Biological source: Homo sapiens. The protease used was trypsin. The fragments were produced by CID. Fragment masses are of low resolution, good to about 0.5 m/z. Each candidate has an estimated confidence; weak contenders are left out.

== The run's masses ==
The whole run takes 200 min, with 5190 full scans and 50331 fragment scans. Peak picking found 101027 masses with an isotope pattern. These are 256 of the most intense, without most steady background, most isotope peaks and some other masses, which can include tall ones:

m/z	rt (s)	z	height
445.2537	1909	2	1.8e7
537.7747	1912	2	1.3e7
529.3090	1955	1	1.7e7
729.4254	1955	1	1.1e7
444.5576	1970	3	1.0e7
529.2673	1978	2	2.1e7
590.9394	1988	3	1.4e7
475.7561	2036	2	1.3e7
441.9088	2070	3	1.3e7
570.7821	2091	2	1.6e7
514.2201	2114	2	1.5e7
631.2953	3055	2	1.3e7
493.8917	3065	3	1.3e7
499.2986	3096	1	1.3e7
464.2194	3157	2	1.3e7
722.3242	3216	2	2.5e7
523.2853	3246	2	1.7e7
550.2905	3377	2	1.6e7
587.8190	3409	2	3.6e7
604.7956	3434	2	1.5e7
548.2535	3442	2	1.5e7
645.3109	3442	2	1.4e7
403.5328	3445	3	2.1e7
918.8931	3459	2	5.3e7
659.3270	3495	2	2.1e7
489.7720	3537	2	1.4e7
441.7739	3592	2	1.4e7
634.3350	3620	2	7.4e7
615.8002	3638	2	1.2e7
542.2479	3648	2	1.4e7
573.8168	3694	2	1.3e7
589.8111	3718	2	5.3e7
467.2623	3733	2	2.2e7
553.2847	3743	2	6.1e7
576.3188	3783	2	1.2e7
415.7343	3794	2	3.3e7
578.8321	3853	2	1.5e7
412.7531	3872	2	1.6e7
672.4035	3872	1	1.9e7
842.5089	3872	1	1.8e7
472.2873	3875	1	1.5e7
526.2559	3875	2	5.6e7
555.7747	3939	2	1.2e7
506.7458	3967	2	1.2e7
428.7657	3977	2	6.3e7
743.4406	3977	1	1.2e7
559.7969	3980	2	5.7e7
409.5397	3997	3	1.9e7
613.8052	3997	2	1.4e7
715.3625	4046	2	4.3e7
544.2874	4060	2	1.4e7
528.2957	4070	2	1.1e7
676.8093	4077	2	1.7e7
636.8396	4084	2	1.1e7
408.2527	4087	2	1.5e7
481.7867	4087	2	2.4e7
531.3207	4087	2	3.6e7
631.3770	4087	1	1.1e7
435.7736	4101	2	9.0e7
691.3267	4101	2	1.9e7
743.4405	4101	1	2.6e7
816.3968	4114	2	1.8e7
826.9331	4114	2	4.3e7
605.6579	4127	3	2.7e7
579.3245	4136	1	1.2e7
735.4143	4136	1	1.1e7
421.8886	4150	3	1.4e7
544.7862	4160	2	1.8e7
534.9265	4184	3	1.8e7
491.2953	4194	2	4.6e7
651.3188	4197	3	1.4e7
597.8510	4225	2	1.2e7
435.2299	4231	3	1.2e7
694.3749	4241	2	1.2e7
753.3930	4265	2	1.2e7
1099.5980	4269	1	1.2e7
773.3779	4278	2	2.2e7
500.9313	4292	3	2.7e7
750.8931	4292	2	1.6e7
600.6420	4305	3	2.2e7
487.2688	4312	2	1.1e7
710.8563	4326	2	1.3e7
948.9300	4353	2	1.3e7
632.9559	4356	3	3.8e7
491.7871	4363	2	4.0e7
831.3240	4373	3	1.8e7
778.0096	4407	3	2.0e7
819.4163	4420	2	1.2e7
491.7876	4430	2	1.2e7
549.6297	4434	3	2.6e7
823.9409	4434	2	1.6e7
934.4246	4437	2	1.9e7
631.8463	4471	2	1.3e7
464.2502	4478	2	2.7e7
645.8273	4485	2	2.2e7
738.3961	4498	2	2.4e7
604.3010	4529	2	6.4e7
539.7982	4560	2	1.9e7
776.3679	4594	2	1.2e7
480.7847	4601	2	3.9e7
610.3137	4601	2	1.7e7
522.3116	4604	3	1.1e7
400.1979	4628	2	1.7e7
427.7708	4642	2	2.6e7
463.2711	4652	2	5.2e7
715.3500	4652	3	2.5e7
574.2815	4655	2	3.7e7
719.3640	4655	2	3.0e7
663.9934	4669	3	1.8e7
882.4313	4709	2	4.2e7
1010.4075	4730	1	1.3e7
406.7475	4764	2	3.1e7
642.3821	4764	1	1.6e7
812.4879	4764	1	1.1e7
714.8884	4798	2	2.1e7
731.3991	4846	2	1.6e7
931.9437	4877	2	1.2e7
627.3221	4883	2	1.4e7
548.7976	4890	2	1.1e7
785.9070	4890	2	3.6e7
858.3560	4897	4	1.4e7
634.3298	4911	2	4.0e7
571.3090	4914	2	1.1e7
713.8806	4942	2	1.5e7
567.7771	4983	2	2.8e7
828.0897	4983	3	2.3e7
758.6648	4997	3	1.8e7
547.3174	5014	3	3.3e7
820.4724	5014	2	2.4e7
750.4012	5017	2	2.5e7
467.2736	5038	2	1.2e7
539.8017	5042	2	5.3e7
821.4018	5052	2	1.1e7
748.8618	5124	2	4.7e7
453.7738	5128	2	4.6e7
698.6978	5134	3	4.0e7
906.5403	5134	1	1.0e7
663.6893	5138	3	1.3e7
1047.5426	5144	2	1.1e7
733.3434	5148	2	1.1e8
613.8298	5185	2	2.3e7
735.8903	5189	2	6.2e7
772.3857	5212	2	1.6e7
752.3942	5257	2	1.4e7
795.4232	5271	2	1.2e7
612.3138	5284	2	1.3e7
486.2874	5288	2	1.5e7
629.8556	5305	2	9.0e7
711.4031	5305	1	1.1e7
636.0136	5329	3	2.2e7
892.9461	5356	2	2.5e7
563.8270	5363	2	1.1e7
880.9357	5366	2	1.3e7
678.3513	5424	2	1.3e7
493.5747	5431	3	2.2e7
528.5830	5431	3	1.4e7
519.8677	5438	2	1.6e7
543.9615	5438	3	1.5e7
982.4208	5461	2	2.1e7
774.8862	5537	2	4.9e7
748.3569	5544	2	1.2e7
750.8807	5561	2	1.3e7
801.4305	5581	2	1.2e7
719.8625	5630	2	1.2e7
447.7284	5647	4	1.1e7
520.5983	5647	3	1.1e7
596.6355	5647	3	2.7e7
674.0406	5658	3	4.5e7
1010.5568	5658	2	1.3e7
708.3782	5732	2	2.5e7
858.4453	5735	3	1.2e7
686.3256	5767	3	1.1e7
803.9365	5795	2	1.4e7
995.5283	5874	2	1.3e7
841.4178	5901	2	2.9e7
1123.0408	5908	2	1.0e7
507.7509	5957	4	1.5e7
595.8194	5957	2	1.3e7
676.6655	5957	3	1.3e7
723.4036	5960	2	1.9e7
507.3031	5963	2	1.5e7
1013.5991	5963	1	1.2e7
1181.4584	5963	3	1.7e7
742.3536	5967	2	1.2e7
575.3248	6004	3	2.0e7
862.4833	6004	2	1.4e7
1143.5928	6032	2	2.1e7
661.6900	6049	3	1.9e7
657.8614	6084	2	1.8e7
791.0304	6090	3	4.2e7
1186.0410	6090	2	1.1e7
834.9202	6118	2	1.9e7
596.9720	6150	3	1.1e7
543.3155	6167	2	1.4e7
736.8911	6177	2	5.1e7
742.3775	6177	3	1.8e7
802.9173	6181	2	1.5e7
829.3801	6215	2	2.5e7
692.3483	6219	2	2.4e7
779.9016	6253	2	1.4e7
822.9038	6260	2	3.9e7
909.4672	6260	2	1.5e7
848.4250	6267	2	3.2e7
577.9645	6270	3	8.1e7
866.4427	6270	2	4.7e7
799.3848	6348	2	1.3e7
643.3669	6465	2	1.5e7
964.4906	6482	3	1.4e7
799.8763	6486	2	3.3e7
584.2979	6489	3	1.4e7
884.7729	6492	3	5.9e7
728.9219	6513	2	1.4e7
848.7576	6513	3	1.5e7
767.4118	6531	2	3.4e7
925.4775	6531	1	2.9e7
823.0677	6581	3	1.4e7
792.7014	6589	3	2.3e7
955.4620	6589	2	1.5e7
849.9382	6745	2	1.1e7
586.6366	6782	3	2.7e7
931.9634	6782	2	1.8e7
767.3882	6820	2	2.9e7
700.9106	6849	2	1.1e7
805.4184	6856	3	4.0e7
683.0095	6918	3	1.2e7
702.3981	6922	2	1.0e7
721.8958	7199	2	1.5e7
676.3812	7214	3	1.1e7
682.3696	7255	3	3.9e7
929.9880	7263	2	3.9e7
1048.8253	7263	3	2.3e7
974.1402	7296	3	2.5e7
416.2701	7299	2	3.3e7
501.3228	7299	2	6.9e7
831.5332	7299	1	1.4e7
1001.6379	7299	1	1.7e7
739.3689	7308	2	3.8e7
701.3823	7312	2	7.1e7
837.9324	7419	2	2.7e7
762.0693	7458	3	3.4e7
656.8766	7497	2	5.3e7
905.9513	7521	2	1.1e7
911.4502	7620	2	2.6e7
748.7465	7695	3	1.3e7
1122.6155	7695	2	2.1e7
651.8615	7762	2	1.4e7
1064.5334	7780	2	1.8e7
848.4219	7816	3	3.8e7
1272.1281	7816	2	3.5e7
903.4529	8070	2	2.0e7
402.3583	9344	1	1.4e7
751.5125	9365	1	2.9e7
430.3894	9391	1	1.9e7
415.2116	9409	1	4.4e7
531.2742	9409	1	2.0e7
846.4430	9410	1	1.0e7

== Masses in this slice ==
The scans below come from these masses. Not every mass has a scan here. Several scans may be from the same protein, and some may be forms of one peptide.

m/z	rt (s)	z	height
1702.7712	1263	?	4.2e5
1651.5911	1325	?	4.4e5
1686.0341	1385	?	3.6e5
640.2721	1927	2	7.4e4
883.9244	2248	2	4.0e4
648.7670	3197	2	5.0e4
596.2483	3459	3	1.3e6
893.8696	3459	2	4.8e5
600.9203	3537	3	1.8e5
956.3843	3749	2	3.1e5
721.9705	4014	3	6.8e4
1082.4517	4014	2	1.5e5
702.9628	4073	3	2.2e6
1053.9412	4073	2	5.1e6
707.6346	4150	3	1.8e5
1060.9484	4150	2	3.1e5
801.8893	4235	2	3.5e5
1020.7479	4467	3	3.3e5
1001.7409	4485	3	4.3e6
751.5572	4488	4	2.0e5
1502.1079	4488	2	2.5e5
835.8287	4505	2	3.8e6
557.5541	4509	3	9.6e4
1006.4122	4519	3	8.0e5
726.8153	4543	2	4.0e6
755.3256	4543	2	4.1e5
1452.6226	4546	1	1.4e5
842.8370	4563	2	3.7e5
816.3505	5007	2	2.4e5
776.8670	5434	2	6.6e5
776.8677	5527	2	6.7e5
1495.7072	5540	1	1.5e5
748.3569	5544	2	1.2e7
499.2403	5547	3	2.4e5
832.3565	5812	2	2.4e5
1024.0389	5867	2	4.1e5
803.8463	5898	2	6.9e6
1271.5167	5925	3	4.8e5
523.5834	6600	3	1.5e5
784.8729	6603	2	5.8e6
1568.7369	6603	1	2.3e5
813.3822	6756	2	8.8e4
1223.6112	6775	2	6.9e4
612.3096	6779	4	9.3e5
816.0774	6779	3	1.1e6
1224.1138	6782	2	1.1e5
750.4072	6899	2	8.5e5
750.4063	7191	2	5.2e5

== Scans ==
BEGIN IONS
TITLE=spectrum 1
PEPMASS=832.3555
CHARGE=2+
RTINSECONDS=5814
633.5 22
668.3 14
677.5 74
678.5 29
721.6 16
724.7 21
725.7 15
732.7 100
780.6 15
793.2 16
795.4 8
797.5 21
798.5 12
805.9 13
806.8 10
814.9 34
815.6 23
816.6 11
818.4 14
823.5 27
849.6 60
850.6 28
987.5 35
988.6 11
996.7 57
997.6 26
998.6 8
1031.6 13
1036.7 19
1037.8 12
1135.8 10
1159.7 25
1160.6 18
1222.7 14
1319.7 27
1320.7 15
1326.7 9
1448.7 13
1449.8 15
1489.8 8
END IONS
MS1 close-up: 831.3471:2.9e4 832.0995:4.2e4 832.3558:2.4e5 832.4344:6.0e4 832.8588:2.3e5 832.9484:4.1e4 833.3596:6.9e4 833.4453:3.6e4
Putative IDs:
#1 SQEC(+57.02)YFD(+57.02)PELYR (90%)
Labelled peaks:
b5 668.3
y5 677.5
y5+i 678.5
p-H2O^2 823.5
y6 849.6
y6+i 850.6
b7 987.5
b7+i 988.6
y7 996.7
y7+i 997.6
y8 1159.7
y8+i 1160.6
y9 1319.7
y9+i 1320.7
b10 1326.7
y10 1448.7
b11 1489.8

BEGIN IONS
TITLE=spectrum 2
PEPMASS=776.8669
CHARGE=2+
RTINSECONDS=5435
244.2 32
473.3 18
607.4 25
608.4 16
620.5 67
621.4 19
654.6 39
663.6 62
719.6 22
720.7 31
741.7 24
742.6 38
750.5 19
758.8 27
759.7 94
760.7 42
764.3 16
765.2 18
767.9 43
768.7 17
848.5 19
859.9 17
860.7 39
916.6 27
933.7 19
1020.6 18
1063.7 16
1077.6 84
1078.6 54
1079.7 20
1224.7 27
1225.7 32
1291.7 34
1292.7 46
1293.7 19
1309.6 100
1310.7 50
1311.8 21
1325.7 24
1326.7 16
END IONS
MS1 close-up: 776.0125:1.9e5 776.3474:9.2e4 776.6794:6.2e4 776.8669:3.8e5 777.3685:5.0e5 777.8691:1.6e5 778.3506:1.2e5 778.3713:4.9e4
Putative IDs:
#1 LNTFGD(+57.02)EVFNDPK (70%)
#2 LNTFGDE(+57.02)VFNDPK (5%)
#3 something else (25%)
The doubt is over which residue is modified.
Labelled peaks for the first candidate:
y2 244.2
y4 473.3
y5 620.5
y5+i 621.4
y11^2 663.6
y6 719.6
y12^2 720.7
p-H2O^2 767.9
y7 848.5
b8 933.7
y8 1020.6
y9 1077.6
y9+i 1078.6
y10 1224.7
b11-H2O 1291.7
b11-NH3 1292.7
b11-NH3+i 1293.7
b11 1309.6
b11+i 1310.7
y11 1325.7
y11+i 1326.7

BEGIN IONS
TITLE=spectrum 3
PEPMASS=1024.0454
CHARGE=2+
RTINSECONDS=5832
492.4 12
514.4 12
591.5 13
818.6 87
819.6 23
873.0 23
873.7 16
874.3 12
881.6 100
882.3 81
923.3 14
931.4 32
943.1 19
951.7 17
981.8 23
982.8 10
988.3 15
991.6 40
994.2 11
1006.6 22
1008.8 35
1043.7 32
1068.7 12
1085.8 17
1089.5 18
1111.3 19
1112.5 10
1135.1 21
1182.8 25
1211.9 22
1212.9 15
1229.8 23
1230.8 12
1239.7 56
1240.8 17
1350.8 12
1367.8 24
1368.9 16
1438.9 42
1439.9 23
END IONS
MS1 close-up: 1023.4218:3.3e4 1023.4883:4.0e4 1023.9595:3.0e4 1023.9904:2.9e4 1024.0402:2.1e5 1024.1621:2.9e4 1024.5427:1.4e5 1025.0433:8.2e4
Putative IDs:
#1 VSVPLIAQGNSYPSE(+57.02)TTVK (65%)
#2 something else (35%)
Labelled peaks:
b6-H2O 591.5
y7 818.6
y7+i 819.6
y16^2 881.6
y17^2 931.4
a10 951.7
y8 981.8
y8+i 982.8
y9 1068.7
y10 1182.8
b12-H2O 1211.9
b12-H2O+i 1212.9
b12 1229.8
b12+i 1230.8
y11 1239.7
y11+i 1240.8
y12-NH3 1350.8
y12 1367.8
y12+i 1368.9
y13 1438.9
y13+i 1439.9

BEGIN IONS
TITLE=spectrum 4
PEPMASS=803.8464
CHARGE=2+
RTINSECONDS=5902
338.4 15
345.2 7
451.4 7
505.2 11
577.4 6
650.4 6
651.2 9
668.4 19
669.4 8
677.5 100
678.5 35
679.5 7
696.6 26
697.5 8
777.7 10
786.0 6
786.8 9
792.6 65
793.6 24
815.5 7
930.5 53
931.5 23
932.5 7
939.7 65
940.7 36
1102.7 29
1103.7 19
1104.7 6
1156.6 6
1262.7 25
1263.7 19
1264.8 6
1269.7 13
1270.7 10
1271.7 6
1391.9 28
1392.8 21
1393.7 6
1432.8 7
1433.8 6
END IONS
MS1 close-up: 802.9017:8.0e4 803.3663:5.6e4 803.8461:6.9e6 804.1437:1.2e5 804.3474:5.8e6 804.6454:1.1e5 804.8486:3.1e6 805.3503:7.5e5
Relative to scan 1, this peptide measures about 57.02 Da lighter. Shared peaks include scan 1's b5 and y5. Shifted by that mass: that scan's b7 to 930.5, b10 to 1269.7, b11 to 1432.8, y6 to 792.6, y7 to 939.7.
Putative IDs:
#1 SQEC(+57.02)YFDPELYR (99%)
Labelled peaks:
y2 338.4
b3 345.2
y3 451.4
b4 505.2
b5-H2O 650.4
b5-NH3 651.2
b5 668.4
b5+i 669.4
y5 677.5
y5+i 678.5
y10^2 696.6
y6 792.6
y6+i 793.6
b6 815.5
b7 930.5
b7+i 931.5
y7 939.7
y7+i 940.7
y8 1102.7
y8+i 1103.7
b9 1156.6
y9 1262.7
y9+i 1263.7
b10 1269.7
b10+i 1270.7
y10 1391.9
y10+i 1392.8
b11 1432.8
b11+i 1433.8

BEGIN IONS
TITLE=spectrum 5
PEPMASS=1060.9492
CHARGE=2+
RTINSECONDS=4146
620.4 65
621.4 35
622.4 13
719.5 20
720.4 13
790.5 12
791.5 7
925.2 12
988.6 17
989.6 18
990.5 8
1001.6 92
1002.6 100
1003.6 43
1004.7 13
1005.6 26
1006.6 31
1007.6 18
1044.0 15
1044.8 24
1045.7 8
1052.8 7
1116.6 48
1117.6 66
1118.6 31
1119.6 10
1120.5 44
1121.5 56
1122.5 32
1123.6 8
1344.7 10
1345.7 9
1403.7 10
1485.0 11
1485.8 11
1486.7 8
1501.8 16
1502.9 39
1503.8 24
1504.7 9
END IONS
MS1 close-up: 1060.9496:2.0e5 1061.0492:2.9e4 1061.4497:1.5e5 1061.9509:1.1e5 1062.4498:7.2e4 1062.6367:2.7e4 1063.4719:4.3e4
Putative IDs:
#1 LC(+71.04)QC(+57.02)SDNIDPNAVGNC(+57.02)NR (35%)
#2 something else (65%)
Labelled peaks:
y5 620.4
y5+i 621.4
y6 719.5
y7 790.5
y7+i 791.5
b8-NH3 988.6
y9 1001.6
b8 1005.6
p-NH3^2 1052.8
y10 1116.6
b9 1120.5
b13 1501.8

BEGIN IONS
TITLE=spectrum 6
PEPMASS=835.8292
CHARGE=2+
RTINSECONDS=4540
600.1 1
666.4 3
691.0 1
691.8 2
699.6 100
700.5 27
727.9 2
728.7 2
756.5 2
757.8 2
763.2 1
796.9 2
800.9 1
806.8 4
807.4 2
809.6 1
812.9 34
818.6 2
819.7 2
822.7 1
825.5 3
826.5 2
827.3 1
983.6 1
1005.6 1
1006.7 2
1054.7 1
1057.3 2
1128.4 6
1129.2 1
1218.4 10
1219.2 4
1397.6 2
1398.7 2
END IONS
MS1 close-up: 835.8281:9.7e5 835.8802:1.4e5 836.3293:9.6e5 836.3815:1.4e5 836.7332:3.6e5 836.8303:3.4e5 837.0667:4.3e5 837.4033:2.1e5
Putative IDs:
#1 SWPGC(+57.02)QEC(+57.02)PAC(+57.02)YR (90%)
Labelled peaks:
y5 666.4
y11^2 699.6
y11 1397.6
y11+i 1398.7

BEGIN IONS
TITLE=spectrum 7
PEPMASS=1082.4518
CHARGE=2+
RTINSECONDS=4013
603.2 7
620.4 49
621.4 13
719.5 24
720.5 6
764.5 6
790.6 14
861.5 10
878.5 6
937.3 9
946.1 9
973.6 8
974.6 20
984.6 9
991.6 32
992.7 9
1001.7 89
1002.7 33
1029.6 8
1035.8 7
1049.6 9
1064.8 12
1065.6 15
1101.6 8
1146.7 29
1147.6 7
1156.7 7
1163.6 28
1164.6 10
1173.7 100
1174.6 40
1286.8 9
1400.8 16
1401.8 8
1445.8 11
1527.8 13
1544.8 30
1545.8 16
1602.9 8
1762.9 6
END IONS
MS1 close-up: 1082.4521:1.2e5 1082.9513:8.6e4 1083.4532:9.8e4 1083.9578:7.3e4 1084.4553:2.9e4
Putative IDs:
#1 LC(+57.02)QC(+57.02)SDNID(+57.02)PNAVGNC(+57.02)NR (90%)
Labelled peaks:
y5 620.4
y5+i 621.4
y6 719.5
y6+i 720.5
b6 764.5
y7 790.6
b7-NH3 861.5
b7 878.5
y16-H2O^2 937.3
y16^2 946.1
b8-H2O 973.6
b8-NH3 974.6
y9-NH3 984.6
b8 991.6
b8+i 992.7
y9 1001.7
y9+i 1002.7
b9-NH3 1146.7
b9-NH3+i 1147.6
y10-NH3 1156.7
b9 1163.6
b9+i 1164.6
y10 1173.7
y10+i 1174.6
y11 1286.8
y12 1400.8
y12+i 1401.8
b12 1445.8
b13-NH3 1527.8
b13 1544.8
b13+i 1545.8
y14 1602.9
y15 1762.9

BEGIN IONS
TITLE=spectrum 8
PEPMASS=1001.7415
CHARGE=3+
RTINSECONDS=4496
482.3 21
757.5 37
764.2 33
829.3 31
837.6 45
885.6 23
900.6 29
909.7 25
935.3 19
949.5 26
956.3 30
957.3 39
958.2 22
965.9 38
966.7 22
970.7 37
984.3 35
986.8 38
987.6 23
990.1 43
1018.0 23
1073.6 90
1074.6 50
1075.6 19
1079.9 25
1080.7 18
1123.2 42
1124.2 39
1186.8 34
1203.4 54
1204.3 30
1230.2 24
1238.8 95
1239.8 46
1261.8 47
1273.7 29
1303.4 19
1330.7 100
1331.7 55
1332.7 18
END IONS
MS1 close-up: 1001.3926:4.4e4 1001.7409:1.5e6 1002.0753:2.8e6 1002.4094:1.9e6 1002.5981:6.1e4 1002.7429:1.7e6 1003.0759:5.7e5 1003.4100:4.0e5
Putative IDs:
#1 LGNNEAC(+57.02)SSC(+57.02)HC(+57.02)SPVGSLSTQC(+57.02)DSYGR (99%)
Labelled peaks:
y4 482.3
y6 757.5
y14^2 764.2
b15^2 837.6
y7 885.6
b17-H2O^2 900.6
b17^2 909.7
y17^2 956.3
b18^2 965.9
y8 986.8
y8+i 987.6
y9 1073.6
y9+i 1074.6
y19^2 1079.9
y20^2 1123.2
y10 1186.8
y21^2 1203.4
y22^2 1238.8
b23^2 1261.8
y11 1273.7
y23^2 1303.4
y12 1330.7
y12+i 1331.7

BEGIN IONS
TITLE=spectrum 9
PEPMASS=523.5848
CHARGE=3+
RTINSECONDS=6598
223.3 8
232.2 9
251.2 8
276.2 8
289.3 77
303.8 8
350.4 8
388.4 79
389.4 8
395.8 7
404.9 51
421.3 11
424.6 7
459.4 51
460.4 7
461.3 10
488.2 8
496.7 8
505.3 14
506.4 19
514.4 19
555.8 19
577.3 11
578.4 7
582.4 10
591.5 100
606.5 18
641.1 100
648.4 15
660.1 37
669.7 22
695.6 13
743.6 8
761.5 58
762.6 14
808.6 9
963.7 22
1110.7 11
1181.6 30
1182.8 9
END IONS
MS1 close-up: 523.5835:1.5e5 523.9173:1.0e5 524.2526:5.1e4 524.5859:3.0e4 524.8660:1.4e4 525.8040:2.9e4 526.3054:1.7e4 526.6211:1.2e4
Putative IDs:
#1 SYYYAISDFAVGGR (99%)
Labelled peaks:
a2 223.3
y2 232.2
b2 251.2
y3 289.3
y6^2 303.8
y4 388.4
y4+i 389.4
y8-H2O^2 395.8
y8^2 404.9
y5 459.4
y5+i 460.4
y9^2 461.3
b9^2 555.8
b4 577.3
b10-H2O^2 582.4
b10^2 591.5
y6 606.5
b11^2 641.1
b5 648.4
y12^2 660.1
b12^2 669.7
b6-H2O 743.6
b6 761.5
b6+i 762.6
y8 808.6
b8 963.7
b9 1110.7
b10 1181.6
b10+i 1182.8

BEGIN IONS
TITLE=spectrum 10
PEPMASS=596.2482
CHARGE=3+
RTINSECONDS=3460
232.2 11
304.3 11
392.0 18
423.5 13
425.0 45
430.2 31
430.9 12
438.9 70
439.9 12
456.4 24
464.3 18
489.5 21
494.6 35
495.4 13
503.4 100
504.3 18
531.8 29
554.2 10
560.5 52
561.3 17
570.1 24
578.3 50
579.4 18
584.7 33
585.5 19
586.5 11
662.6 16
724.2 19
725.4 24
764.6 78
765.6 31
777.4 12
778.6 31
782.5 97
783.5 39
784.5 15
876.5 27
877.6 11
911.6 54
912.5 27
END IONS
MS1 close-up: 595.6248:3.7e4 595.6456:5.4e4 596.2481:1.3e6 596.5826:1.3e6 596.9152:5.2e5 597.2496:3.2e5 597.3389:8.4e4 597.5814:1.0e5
Putative IDs:
#1 C(+57.02)VC(+57.02)KDNVEGFNC(+57.02)ER (99%)
Labelled peaks:
a2 232.2
y2 304.3
y6^2 392.0
b7^2 438.9
y7^2 456.4
y3 464.3
b8-H2O^2 494.6
b8^2 503.4
b9^2 531.8
y4-NH3 561.3
y4 578.3
y4+i 579.4
b11^2 662.6
y5 725.4
y12^2 764.6
b6 777.4
y6 782.5
y6+i 783.5
b7 876.5
b7+i 877.6
y7 911.6
y7+i 912.5

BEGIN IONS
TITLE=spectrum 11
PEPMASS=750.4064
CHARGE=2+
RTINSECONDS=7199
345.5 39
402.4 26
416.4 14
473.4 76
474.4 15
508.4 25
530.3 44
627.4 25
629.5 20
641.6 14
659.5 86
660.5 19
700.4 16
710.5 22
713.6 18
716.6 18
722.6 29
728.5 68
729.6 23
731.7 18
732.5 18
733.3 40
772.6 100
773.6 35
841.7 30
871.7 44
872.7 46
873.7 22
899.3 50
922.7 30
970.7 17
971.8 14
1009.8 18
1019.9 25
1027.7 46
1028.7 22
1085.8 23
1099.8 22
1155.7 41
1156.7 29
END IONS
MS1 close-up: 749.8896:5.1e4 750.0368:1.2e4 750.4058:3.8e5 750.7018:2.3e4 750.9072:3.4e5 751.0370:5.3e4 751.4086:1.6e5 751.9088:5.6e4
Putative IDs: none found

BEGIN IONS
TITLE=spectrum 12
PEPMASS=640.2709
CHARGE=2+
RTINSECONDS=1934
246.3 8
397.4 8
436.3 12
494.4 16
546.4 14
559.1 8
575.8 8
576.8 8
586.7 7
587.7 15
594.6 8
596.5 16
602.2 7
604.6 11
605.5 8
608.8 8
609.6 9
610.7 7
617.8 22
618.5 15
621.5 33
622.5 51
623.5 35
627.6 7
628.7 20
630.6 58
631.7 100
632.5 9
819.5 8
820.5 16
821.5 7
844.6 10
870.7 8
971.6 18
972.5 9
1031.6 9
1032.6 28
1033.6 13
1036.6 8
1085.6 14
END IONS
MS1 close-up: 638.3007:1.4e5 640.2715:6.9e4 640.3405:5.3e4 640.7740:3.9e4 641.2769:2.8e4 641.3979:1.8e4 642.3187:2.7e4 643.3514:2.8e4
Putative IDs:
#1 (+57.02)-HNTYGVDC(+57.02)EK (55%)
#2 H(+57.02)NTYGVDC(+57.02)EK (35%)
The doubt is over which residue is modified.
Labelled peaks for the first candidate:
y3 436.3
b5 630.6
p-H2O^2 631.7
b7 844.6
y7 870.7
y8 971.6
y8+i 972.5
y9 1085.6

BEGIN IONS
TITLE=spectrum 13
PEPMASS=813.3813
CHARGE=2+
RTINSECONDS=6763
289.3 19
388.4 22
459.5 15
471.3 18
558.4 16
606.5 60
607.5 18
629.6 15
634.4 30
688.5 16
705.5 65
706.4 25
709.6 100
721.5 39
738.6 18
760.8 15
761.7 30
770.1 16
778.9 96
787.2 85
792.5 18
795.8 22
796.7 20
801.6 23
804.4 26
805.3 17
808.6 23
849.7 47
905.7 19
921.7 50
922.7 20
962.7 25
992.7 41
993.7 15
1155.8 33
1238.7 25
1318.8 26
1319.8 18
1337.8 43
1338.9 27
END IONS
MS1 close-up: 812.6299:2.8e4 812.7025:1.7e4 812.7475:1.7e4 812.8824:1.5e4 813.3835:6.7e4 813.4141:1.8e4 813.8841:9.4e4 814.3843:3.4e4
Compared with scan 9, the neutral mass is about 57.02 Da heavier. The peaks in common include that scan's y3, y4, y5, y6 and y8. Moved by the same mass: scan 9's b4 to 634.4, b5 to 705.5, b10 to 1238.7.
Putative IDs:
#1 (+57.02)-SYYYAISDFAVGGR (70%)
#2 something else (30%)
Labelled peaks:
y3 289.3
y4 388.4
y5 459.5
b3 471.3
y6 606.5
y6+i 607.5
b4 634.4
b5-NH3 688.5
b5 705.5
b5+i 706.4
y7 721.5
p-H2O^2 804.4
y8 808.6
b7 905.7
y9 921.7
y9+i 922.7
y10 992.7
y10+i 993.7
y11 1155.8
b10 1238.7
y12 1318.8
y12+i 1319.8
b11 1337.8
b11+i 1338.9

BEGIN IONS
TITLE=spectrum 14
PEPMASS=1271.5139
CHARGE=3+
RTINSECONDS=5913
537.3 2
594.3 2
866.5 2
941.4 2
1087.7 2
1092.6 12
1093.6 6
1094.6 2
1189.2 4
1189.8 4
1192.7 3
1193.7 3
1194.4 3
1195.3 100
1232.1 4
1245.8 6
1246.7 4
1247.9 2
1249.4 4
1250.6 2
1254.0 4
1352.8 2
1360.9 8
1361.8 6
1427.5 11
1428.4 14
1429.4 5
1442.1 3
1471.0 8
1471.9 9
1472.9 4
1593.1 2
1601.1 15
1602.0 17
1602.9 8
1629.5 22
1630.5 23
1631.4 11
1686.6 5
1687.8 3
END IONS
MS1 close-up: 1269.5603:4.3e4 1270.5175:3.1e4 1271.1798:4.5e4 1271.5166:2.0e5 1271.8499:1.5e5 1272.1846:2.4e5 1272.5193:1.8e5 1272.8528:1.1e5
Putative IDs:
#1 ETPNLGPYSPC(+57.02)VLC(+57.02)AC(+57.02)N(+0.98)GHSETC(+57.02)DPETGVC(+57.02)NC(+57.02)R (85%)
#2 something else (15%)
Labelled peaks:
b5-H2O 537.3
b6-H2O 594.3
y7 866.5
b9-H2O 941.4
y9 1092.6
y9+i 1093.6
y21^2 1249.4
y24^2 1427.5
y25^2 1471.0
y27^2 1601.1
y28^2 1629.5

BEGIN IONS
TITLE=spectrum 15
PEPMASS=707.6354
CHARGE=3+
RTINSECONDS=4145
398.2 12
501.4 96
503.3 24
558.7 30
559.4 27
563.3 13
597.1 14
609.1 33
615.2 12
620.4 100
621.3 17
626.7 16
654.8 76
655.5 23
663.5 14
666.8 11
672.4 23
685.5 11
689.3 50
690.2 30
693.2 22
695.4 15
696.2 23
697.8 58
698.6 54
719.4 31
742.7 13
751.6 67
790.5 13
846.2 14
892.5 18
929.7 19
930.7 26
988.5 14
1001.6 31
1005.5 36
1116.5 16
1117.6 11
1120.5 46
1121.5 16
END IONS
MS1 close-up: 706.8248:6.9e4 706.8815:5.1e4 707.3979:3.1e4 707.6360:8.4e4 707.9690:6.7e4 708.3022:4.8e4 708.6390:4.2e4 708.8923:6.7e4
Relative to scan 7, the neutral mass is about 43.00 Da lighter. The peaks in common include scan 7's y5, y6, y7 and y9. Moved by the same mass: that scan's b9 to 1120.5.
Putative IDs:
#1 LC(+57.02)QC(+71.04)SDNIDPNAVGNC(+57.02)NR (70%)
#2 something else (30%)
Labelled peaks:
y9^2 501.4
b8^2 503.3
y10^2 558.7
y4 563.3
b10^2 609.1
y5 620.4
y5+i 621.3
y12-H2O^2 or b5 663.5
b11^2 666.8
y12^2 672.4
y6 719.4
b13^2 751.6
y7 790.5
b7 892.5
b8-NH3 988.5
y9 1001.6
b8 1005.5
y10 1116.5
y10+i 1117.6
b9 1120.5
b9+i 1121.5

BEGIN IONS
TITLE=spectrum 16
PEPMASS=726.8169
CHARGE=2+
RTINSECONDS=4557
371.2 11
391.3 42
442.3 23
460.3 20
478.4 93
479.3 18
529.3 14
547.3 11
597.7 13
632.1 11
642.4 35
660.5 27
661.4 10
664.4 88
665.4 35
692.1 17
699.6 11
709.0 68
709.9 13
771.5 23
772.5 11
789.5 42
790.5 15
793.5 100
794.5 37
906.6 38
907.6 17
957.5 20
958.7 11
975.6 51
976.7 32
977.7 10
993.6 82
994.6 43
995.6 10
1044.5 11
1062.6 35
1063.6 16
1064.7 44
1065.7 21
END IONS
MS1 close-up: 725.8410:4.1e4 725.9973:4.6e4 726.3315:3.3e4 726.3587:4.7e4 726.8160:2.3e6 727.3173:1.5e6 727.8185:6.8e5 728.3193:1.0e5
Putative IDs:
#1 DGSEASLEWSSER (99%)
Labelled peaks:
b4-H2O 371.2
y3 391.3
b5-H2O 442.3
b5 460.3
y4 478.4
y4+i 479.3
b6-H2O 529.3
b6 547.3
y10^2 597.7
y11-H2O^2 632.1
b7-H2O 642.4
b7 660.5
b7+i 661.4
y5 664.4
y5+i 665.4
b8-H2O 771.5
b8-H2O+i 772.5
b8 789.5
b8+i 790.5
y6 793.5
y6+i 794.5
y7 906.6
y7+i 907.6
b9-H2O 957.5
b9-H2O+i 958.7
b9 975.6
b9+i 976.7
y8 993.6
y8+i 994.6
b10-H2O 1044.5
b10 1062.6
b10+i 1063.6
y9 1064.7
y9+i 1065.7

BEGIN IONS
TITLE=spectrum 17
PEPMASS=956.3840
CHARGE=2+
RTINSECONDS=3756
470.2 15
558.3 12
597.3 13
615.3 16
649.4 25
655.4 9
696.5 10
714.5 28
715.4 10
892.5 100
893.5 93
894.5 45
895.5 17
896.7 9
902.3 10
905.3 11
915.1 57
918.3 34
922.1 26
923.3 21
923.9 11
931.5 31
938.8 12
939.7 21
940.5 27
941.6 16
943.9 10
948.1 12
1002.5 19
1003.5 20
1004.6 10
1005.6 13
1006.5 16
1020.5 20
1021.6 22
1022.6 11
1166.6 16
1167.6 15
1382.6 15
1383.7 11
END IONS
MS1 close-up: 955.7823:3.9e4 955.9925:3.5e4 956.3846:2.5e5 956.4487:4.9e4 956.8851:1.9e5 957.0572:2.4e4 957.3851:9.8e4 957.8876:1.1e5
Putative IDs:
#1 ATAESASEC(+57.02)LPC(+57.02)DC(+71.04)NGR (35%)
#2 something else (65%)
Labelled peaks:
y7 892.5
b10-H2O 1002.5
y8 1005.6
b10 1020.5

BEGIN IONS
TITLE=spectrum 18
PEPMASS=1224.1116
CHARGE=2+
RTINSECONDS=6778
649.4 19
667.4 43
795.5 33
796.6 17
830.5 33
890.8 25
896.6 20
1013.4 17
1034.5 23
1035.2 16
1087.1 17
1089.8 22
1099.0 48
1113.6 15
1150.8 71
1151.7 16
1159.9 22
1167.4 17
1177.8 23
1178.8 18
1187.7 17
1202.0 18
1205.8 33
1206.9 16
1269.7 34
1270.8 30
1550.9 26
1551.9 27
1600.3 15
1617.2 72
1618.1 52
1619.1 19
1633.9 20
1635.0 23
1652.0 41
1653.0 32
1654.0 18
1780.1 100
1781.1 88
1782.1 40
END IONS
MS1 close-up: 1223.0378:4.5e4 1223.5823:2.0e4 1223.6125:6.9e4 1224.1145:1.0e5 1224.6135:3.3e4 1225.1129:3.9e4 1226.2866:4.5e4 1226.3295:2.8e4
Putative IDs:
#1 LHEATDYPWRPALTPFEFQK isolated at M+1 (40%)
#2 LHEATDYPWRPALTPFEFQ(+0.98)K (20%)
#3 something else (40%)
Labelled peaks for the first candidate:
b6-H2O 649.4
b6 667.4
y6 795.5
y6+i 796.6
b7 830.5
y14^2 890.8
y7 896.6
b17^2 1013.4
y17^2 1034.5
y18-H2O^2 1089.8
y18^2 1099.0
b9 1113.6
b19^2 1150.8
y19^2 1167.4
y10 1177.8
y10+i 1178.8
b10 1269.7
b10+i 1270.8
b13 1550.9
b13+i 1551.9
y13 1617.2
y13+i 1618.1
b14-H2O 1633.9
b14-NH3 1635.0
b14 1652.0
b14+i 1653.0
y14 1780.1
y14+i 1781.1

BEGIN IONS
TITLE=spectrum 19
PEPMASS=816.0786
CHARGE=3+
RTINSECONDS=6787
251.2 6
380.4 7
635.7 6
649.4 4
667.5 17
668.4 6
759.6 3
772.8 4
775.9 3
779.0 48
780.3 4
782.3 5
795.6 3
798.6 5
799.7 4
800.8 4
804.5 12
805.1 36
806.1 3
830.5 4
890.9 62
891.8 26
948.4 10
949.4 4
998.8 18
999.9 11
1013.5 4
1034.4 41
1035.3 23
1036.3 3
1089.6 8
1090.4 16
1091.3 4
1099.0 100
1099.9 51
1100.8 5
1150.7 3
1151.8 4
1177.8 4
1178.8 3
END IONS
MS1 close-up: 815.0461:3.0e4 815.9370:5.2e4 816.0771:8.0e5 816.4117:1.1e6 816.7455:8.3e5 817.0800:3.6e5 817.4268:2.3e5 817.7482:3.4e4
Putative IDs:
#1 LHEATDYPWRPALTPFEFQK (99%)
Labelled peaks:
b2 251.2
b3 380.4
b10^2 635.7
b6-H2O 649.4
b6 or y11^2 667.5
b13^2 775.9
y6 795.6
b7 830.5
y14^2 890.9
y15^2 948.4
y16^2 998.8
b17^2 1013.5
y17^2 1034.4
y18^2 1099.0
b19^2 1150.7
y10 1177.8
y10+i 1178.8

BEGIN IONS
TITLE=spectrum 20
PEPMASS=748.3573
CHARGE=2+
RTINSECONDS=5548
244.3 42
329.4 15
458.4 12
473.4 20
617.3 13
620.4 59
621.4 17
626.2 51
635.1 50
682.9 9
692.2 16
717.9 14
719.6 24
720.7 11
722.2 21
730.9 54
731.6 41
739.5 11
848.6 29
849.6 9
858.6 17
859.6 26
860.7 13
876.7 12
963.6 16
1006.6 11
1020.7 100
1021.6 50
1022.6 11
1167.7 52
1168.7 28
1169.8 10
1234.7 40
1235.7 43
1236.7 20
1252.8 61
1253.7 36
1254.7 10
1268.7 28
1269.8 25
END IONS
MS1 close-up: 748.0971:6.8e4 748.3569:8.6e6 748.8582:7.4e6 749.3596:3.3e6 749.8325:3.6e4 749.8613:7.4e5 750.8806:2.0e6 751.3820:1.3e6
Putative IDs:
#1 LNTFGDEVFNDPK (99%)
Labelled peaks:
y2 244.3
b3 329.4
b4-H2O 458.4
y4 473.4
y5 620.4
y5+i 621.4
y11^2 635.1
y12^2 692.2
y6 719.6
y6+i 720.7
p-H2O^2 739.5
y7 848.6
y7+i 849.6
b8-H2O 858.6
b8-NH3 859.6
b8-NH3+i 860.7
b8 876.7
y8 963.6
b9-NH3 1006.6
y9 1020.7
y9+i 1021.6
y10 1167.7
y10+i 1168.7
b11-H2O 1234.7
b11-NH3 1235.7
b11-NH3+i 1236.7
b11 1252.8
b11+i 1253.7
y11 1268.7
y11+i 1269.8

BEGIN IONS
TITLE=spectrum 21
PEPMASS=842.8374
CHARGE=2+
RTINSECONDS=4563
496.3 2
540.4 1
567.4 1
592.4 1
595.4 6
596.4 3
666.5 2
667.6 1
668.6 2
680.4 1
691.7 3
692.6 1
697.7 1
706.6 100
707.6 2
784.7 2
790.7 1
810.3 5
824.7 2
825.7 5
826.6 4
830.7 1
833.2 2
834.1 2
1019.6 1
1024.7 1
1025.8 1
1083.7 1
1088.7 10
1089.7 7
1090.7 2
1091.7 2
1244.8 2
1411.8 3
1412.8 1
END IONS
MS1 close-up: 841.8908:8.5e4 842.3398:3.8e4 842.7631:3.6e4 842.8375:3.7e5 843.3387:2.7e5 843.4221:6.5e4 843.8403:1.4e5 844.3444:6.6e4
Putative IDs:
#1 SWPGC(+71.04)QEC(+57.02)PAC(+57.02)YR (25%)
#2 something else (75%)
Labelled peaks:
y5 666.5
y11^2 706.6
a9 1088.7
y11 1411.8
y11+i 1412.8

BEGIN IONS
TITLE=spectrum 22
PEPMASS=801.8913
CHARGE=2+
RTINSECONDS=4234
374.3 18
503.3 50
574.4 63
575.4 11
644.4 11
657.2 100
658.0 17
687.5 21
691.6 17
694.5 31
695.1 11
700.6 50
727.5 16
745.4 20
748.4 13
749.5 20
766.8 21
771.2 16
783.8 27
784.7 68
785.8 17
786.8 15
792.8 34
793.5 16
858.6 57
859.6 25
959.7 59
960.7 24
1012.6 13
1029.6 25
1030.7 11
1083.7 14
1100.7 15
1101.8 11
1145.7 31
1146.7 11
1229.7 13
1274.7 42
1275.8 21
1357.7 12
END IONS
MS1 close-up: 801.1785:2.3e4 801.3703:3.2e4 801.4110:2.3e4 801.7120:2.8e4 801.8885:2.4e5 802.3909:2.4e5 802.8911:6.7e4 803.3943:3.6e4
Putative IDs:
#1 NTIEE(+57.02)TGNLAEQAR (80%)
#2 NTIE(+57.02)ETGNLAEQAR (5%)
The doubt is over which residue is modified.
Labelled peaks for the first candidate:
y3 374.3
y4 503.3
y5 574.4
y5+i 575.4
b5 644.4
y6 687.5
y12^2 694.5
b6-H2O 727.5
b6 745.4
p-H2O^2 792.8
y8 858.6
y8+i 859.6
y9 959.7
y9+i 960.7
b9-NH3 1012.6
b9 1029.6
b9+i 1030.7
b10-NH3 1083.7
b10 1100.7
b10+i 1101.8
y10 1145.7
y10+i 1146.7
b11 1229.7
y11 1274.7
y11+i 1275.8
b12 1357.7

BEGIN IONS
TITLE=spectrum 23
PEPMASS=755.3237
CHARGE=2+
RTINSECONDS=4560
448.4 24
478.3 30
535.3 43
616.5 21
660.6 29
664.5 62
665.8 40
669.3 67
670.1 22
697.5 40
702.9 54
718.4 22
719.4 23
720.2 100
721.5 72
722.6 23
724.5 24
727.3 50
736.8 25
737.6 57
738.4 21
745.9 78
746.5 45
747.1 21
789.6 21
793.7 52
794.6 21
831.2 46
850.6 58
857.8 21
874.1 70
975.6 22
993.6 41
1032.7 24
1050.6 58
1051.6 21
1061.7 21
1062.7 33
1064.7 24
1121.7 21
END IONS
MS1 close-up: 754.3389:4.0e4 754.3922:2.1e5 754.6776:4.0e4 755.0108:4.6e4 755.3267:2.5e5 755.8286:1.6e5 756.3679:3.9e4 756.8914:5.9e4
Compared with scan 16, this peptide measures about 57.01 Da heavier. Shared peaks include scan 16's b8, b9 and b10. Shifted by that mass: that scan's y3 to 448.4, y4 to 535.3, y5 to 721.5, y6 to 850.6, y8 to 1050.6.
Putative IDs:
#1 DGSEASLEWSSE(+57.02)R (70%)
#2 something else (30%)
Labelled peaks:
y3 448.4
y4 535.3
y11^2 669.3
y5 721.5
y5+i 722.6
p-H2O^2 746.5
b8 789.6
y6 850.6
b9 975.6
y8 1050.6
y8+i 1051.6
b10 1062.7
y9 1121.7

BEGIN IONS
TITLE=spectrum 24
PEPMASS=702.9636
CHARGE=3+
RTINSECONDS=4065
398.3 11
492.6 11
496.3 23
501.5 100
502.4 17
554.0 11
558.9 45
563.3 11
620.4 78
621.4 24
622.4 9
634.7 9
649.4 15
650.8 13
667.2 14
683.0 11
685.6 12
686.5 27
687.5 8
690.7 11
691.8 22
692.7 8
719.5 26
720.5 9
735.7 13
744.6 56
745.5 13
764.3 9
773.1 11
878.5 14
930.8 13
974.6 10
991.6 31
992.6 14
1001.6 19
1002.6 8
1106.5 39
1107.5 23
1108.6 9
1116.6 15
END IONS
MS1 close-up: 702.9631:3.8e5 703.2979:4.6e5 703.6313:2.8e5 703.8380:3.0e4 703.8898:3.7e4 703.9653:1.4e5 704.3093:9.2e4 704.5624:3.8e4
Against scan 7, the neutral mass is about 57.02 Da lighter. Shared peaks include that scan's b7, b8, y5, y6 and y9. Shifted by that mass: scan 7's b9 to 1106.5, y10 to 1116.6.
Putative IDs:
#1 LC(+57.02)QC(+57.02)SDNIDPNAVGNC(+57.02)NR (99%)
Labelled peaks:
y9^2 501.5
b9^2 554.0
y10^2 558.9
y4 563.3
y5 620.4
y5+i 621.4
b5 649.4
y6 719.5
y6+i 720.5
b13-H2O^2 735.7
b13^2 744.6
b14^2 773.1
b7 878.5
b8 991.6
b8+i 992.6
y9 1001.6
y9+i 1002.6
b9 1106.5
b9+i 1107.5
y10 1116.6

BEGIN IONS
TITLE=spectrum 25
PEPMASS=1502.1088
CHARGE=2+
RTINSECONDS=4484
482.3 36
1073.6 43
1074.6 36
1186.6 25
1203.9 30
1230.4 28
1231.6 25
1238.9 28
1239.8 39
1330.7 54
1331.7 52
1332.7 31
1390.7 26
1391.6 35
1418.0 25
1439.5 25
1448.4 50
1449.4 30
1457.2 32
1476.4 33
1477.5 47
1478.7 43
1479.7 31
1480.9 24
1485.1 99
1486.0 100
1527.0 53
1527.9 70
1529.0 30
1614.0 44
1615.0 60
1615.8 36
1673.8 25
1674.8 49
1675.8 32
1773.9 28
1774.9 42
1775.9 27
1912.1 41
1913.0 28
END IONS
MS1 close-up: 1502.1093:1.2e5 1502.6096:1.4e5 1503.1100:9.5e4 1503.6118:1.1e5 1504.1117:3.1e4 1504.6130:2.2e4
Same neutral mass as scan 8, at another charge and at about the same time. Shared peaks include that scan's y4, y9, y10, y12 and y22^2.
Putative IDs:
#1 LGNNEAC(+57.02)SSC(+57.02)HC(+57.02)SPVGSLSTQC(+57.02)DSYGR (90%)
Labelled peaks:
y4 482.3
y9 1073.6
y9+i 1074.6
y10 1186.6
b11 1230.4
b11+i 1231.6
y22^2 1238.9
y12 1330.7
y12+i 1331.7
b12 1390.7
b13 1477.5
b13+i 1478.7
y14 1527.0
y15 1614.0
b15 1673.8
y16 1773.9

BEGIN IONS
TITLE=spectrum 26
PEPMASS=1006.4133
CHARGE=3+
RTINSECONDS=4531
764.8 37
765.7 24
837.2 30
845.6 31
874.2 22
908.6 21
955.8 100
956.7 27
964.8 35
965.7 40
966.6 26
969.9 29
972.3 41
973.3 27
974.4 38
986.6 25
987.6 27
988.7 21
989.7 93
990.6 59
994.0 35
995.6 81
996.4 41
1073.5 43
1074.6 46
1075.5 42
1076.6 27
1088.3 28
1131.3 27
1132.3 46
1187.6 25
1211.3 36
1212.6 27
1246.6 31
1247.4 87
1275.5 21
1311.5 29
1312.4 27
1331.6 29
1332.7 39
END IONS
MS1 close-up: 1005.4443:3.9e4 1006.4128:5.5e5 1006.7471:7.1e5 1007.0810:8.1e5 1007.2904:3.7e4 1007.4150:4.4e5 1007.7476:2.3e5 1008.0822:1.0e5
Putative IDs:
#1 LGNNEAC(+57.02)SSC(+71.04)HC(+57.02)SPVGSLSTQC(+57.02)DSYGR (30%)
#2 something else (70%)
Labelled peaks:
y17^2 955.8
y8 986.6
y9 1073.5
b21^2 1131.3
b22^2 1211.3

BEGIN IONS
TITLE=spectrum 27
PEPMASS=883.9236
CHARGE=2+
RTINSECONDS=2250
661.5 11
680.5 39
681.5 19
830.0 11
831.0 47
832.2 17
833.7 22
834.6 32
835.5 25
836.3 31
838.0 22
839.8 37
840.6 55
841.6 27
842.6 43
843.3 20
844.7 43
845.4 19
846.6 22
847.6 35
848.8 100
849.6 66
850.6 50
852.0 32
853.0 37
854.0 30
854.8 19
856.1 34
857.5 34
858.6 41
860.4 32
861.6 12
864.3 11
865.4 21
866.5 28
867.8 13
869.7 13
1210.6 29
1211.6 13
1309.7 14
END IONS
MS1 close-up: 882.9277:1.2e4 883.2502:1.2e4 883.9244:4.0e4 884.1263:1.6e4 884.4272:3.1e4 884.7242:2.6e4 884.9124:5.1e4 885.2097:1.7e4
Putative IDs:
#1 TKEVVC(+57.02)TNC(+71.04)PTGTTGK (35%)
#2 something else (65%)
Labelled peaks:
y7 661.5
y15^2 833.7
y11 1210.6
y11+i 1211.6
y12 1309.7

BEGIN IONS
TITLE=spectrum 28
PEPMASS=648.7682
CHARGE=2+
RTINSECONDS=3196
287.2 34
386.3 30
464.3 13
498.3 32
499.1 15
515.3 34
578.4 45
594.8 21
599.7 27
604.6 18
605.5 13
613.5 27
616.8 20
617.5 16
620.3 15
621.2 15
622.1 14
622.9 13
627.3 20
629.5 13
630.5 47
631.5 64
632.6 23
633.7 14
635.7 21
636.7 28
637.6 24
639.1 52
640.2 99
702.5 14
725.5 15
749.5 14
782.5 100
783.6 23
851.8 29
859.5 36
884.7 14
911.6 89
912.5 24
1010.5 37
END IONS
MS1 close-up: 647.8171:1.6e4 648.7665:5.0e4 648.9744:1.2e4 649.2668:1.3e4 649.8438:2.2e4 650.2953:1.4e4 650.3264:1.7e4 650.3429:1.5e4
Compared with scan 10, this peptide measures about 490.20 Da lighter. The peaks in common include that scan's y3, y4, y5, y6 and y7. Moved by the same mass: that scan's b6 to 287.2 (b2 here), b7 to 386.3 (b3 here).
Putative IDs:
#1 D(+57.02)NVEGFNC(+57.02)ER (65%)
#2 (+57.02)-DNVEGFNC(+57.02)ER (10%)
#3 something else (25%)
The doubt is over which residue is modified.
Labelled peaks for the first candidate:
b2 287.2
b3 386.3
y3 464.3
b4-NH3 498.3
b4-NH3+i 499.1
b4 515.3
y4 578.4
p-H2O^2 640.2
b6-NH3 702.5
y5 725.5
y6 782.5
y6+i 783.6
y7 911.6
y7+i 912.5
y8 1010.5

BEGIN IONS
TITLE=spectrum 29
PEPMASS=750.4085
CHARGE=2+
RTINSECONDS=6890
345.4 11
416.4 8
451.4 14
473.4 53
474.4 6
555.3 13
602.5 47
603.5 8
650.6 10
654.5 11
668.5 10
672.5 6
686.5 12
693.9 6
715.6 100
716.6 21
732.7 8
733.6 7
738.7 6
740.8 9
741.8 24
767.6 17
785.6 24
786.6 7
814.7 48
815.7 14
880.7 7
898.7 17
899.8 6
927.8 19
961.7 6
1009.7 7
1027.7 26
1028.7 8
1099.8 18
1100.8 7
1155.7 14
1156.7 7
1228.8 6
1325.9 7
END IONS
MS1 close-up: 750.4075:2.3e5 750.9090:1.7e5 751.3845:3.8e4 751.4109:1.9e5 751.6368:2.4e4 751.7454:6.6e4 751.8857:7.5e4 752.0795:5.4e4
Putative IDs:
#1 LSAED(+57.02)LVLEGAGLR (70%)
#2 something else (30%)
Labelled peaks:
y3 345.4
y4 416.4
y5 473.4
y5+i 474.4
b5-H2O 555.3
y6 602.5
y6+i 603.5
y12^2 650.6
b6-H2O 668.5
b6 686.5
y7 715.6
y7+i 716.6
p-H2O^2 741.8
b7-H2O 767.6
b7 785.6
b7+i 786.6
y8 814.7
y8+i 815.7
b8-H2O 880.7
b8 898.7
b8+i 899.8
y9 927.8
b9-H2O 1009.7
b9 1027.7
b9+i 1028.7
y10 1099.8
y10+i 1100.8
b11 1155.7
b11+i 1156.7
y11 1228.8
b13 1325.9

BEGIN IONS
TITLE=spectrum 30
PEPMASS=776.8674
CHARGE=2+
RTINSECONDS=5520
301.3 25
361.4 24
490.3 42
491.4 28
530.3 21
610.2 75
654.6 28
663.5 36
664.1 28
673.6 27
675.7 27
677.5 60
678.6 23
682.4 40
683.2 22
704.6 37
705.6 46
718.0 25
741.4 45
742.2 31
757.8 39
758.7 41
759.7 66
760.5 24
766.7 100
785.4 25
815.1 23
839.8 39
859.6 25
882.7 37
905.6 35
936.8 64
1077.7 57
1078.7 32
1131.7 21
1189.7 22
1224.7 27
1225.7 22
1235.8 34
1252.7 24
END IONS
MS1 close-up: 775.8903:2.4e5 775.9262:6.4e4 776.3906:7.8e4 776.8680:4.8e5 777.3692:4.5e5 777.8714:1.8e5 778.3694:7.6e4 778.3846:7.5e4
Putative IDs:
#1 LNTFGDEVFNDPK(+57.02) (25%)
#2 LNTFGDEVFND(+57.02)PK (15%)
#3 something else (60%)
The doubt is over which residue is modified.
Labelled peaks for the first candidate:
y2 or a3 301.3
y4 530.3
y11-H2O^2 654.6
y11^2 663.5
y5 677.5
y5+i 678.6
b8-NH3 859.6
y7 905.6
y9 1077.7
y9+i 1078.7
y10 1224.7
y10+i 1225.7
b11 1252.7

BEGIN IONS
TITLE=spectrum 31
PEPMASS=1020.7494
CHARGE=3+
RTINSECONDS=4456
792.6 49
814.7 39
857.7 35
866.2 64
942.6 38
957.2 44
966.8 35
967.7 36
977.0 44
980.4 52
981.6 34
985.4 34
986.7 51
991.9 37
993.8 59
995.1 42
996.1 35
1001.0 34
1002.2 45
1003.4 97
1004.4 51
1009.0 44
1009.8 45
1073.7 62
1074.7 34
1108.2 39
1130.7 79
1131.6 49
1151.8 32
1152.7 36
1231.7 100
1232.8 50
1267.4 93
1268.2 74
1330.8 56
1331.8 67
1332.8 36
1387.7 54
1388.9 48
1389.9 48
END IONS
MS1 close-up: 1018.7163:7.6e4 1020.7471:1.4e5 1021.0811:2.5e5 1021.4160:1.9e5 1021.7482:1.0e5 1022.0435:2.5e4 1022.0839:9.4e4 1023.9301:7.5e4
Compared with scan 25, the neutral mass is about 57.02 Da heavier. Moved by the same mass, divided by the ion's charge: scan 25's y9 to 1130.7, y12 to 1387.7, y22^2 to 1267.4.
Putative IDs:
#1 LGNNEAC(+57.02)SSC(+57.02)HC(+57.02)SPVGSLSTQC(+57.02)D(+57.02)SYGR (65%)
#2 something else (35%)
Labelled peaks:
y14^2 792.6
y6 814.7
b16^2 866.2
y7 942.6
b19^2 1009.8
y19^2 1108.2
y9 1130.7
y9+i 1131.6
y20^2 1151.8
y21^2 1231.7
y22^2 1267.4
y11 1330.8
y23^2 1331.8
y12 1387.7

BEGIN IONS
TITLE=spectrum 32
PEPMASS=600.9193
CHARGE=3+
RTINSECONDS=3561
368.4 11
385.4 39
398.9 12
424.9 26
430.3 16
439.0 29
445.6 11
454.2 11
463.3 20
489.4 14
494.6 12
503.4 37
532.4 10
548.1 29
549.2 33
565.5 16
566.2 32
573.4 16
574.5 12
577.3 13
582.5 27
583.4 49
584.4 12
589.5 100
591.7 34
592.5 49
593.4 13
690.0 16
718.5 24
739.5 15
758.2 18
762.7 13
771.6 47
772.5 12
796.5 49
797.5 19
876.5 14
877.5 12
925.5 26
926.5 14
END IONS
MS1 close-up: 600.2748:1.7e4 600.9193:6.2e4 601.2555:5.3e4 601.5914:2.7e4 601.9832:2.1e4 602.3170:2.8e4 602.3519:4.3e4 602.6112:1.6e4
Putative IDs:
#1 C(+57.02)VC(+57.02)KDNVEGFNC(+71.04)ER (35%)
#2 something else (65%)
Labelled peaks:
y6^2 398.9
b7^2 439.0
y7^2 463.3
b8^2 503.4
y4 592.5
y4+i 593.4
y5 739.5
y12^2 771.6
y6 796.5
y6+i 797.5
b7 876.5
y7 925.5
y7+i 926.5

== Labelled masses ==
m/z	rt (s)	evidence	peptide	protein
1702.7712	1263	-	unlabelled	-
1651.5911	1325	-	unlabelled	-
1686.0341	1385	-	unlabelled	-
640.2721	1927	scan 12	(+57.02)-HNTYGVDC(+57.02)EK (site uncertain)	LAMC1
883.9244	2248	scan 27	TKEVVC(+57.02)TNC(+71.04)PTGTTGK (only a guess)	LAMC1, if the peptide is right
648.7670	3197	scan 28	D(+57.02)NVEGFNC(+57.02)ER (uncertain)	LAMC1, if the peptide is right
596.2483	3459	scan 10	C(+57.02)VC(+57.02)KDNVEGFNC(+57.02)ER	LAMC1
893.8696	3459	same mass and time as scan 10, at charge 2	C(+57.02)VC(+57.02)KDNVEGFNC(+57.02)ER	LAMC1
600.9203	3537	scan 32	C(+57.02)VC(+57.02)KDNVEGFNC(+71.04)ER (only a guess)	LAMC1, if the peptide is right
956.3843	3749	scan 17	ATAESASEC(+57.02)LPC(+57.02)DC(+71.04)NGR (only a guess)	LAMC1, if the peptide is right
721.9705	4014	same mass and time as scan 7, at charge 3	LC(+57.02)QC(+57.02)SDNID(+57.02)PNAVGNC(+57.02)NR	LAMC1
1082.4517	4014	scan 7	LC(+57.02)QC(+57.02)SDNID(+57.02)PNAVGNC(+57.02)NR	LAMC1
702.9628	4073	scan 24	LC(+57.02)QC(+57.02)SDNIDPNAVGNC(+57.02)NR	LAMC1
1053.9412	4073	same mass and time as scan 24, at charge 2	LC(+57.02)QC(+57.02)SDNIDPNAVGNC(+57.02)NR	LAMC1
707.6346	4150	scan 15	LC(+57.02)QC(+71.04)SDNIDPNAVGNC(+57.02)NR (uncertain)	LAMC1, if the peptide is right
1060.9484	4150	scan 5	LC(+71.04)QC(+57.02)SDNIDPNAVGNC(+57.02)NR (only a guess)	LAMC1, if the peptide is right
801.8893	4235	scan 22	NTIEE(+57.02)TGNLAEQAR (site uncertain)	LAMC1
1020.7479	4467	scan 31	LGNNEAC(+57.02)SSC(+57.02)HC(+57.02)SPVGSLSTQC(+57.02)D(+57.02)SYGR (uncertain)	LAMC1, if the peptide is right
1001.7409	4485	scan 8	LGNNEAC(+57.02)SSC(+57.02)HC(+57.02)SPVGSLSTQC(+57.02)DSYGR	LAMC1
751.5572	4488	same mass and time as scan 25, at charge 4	LGNNEAC(+57.02)SSC(+57.02)HC(+57.02)SPVGSLSTQC(+57.02)DSYGR	LAMC1
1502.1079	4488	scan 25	LGNNEAC(+57.02)SSC(+57.02)HC(+57.02)SPVGSLSTQC(+57.02)DSYGR	LAMC1
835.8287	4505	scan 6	SWPGC(+57.02)QEC(+57.02)PAC(+57.02)YR	LAMC1
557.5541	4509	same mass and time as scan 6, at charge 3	SWPGC(+57.02)QEC(+57.02)PAC(+57.02)YR	LAMC1
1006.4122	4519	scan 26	LGNNEAC(+57.02)SSC(+71.04)HC(+57.02)SPVGSLSTQC(+57.02)DSYGR (only a guess)	LAMC1, if the peptide is right
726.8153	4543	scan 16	DGSEASLEWSSER	LAMC1
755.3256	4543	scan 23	DGSEASLEWSSE(+57.02)R (uncertain)	LAMC1, if the peptide is right
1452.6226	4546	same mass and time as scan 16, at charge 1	DGSEASLEWSSER	LAMC1
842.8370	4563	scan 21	SWPGC(+71.04)QEC(+57.02)PAC(+57.02)YR (only a guess)	LAMC1, if the peptide is right
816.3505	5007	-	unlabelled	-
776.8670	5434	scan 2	LNTFGD(+57.02)EVFNDPK (uncertain)	LAMC1, if the peptide is right
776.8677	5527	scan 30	LNTFGDEVFNDPK(+57.02) (only a guess)	LAMC1, if the peptide is right
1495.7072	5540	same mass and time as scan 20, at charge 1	LNTFGDEVFNDPK	LAMC1
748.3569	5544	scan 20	LNTFGDEVFNDPK	LAMC1
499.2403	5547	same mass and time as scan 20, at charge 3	LNTFGDEVFNDPK	LAMC1
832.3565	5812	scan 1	SQEC(+57.02)YFD(+57.02)PELYR	LAMC1
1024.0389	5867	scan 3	VSVPLIAQGNSYPSE(+57.02)TTVK (uncertain)	LAMC1, if the peptide is right
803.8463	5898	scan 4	SQEC(+57.02)YFDPELYR	LAMC1
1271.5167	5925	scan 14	ETPNLGPYSPC(+57.02)VLC(+57.02)AC(+57.02)N(+0.98)GHSETC(+57.02)DPETGVC(+57.02)NC(+57.02)R	LAMC1
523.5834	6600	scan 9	SYYYAISDFAVGGR	LAMC1
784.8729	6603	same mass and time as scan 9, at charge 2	SYYYAISDFAVGGR	LAMC1
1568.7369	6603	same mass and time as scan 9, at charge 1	SYYYAISDFAVGGR	LAMC1
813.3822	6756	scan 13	(+57.02)-SYYYAISDFAVGGR (uncertain)	LAMC1, if the peptide is right
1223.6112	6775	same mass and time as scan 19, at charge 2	LHEATDYPWRPALTPFEFQK	LAMC1
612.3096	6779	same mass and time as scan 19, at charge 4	LHEATDYPWRPALTPFEFQK	LAMC1
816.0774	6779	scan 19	LHEATDYPWRPALTPFEFQK	LAMC1
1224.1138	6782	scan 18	LHEATDYPWRPALTPFEFQK isolated at M+1 (only a guess)	LAMC1, if the peptide is right
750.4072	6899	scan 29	LSAED(+57.02)LVLEGAGLR (uncertain)	LAMC1, if the peptide is right
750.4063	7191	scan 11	unlabelled	-

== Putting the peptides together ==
- Scans 1, 4, 6, 7, 8, 9, 10, 12, 14, 16, 19, 20, 22, 24 and 25: 12 peptides of Laminin subunit gamma-1 (LAMC1, P11047). These scans cover residues 256-268, 272-285, 309-318, 348-359, 389-415, 463-476, 532-544, 627-646, 711-743, 827-844, 1024-1036 and 1122-1135 of its 1609 residues. Scans 2, 3, 5, 13, 15, 17, 18, 21, 23, 26, 27, 28, 29, 30, 31 and 32 may belong here too.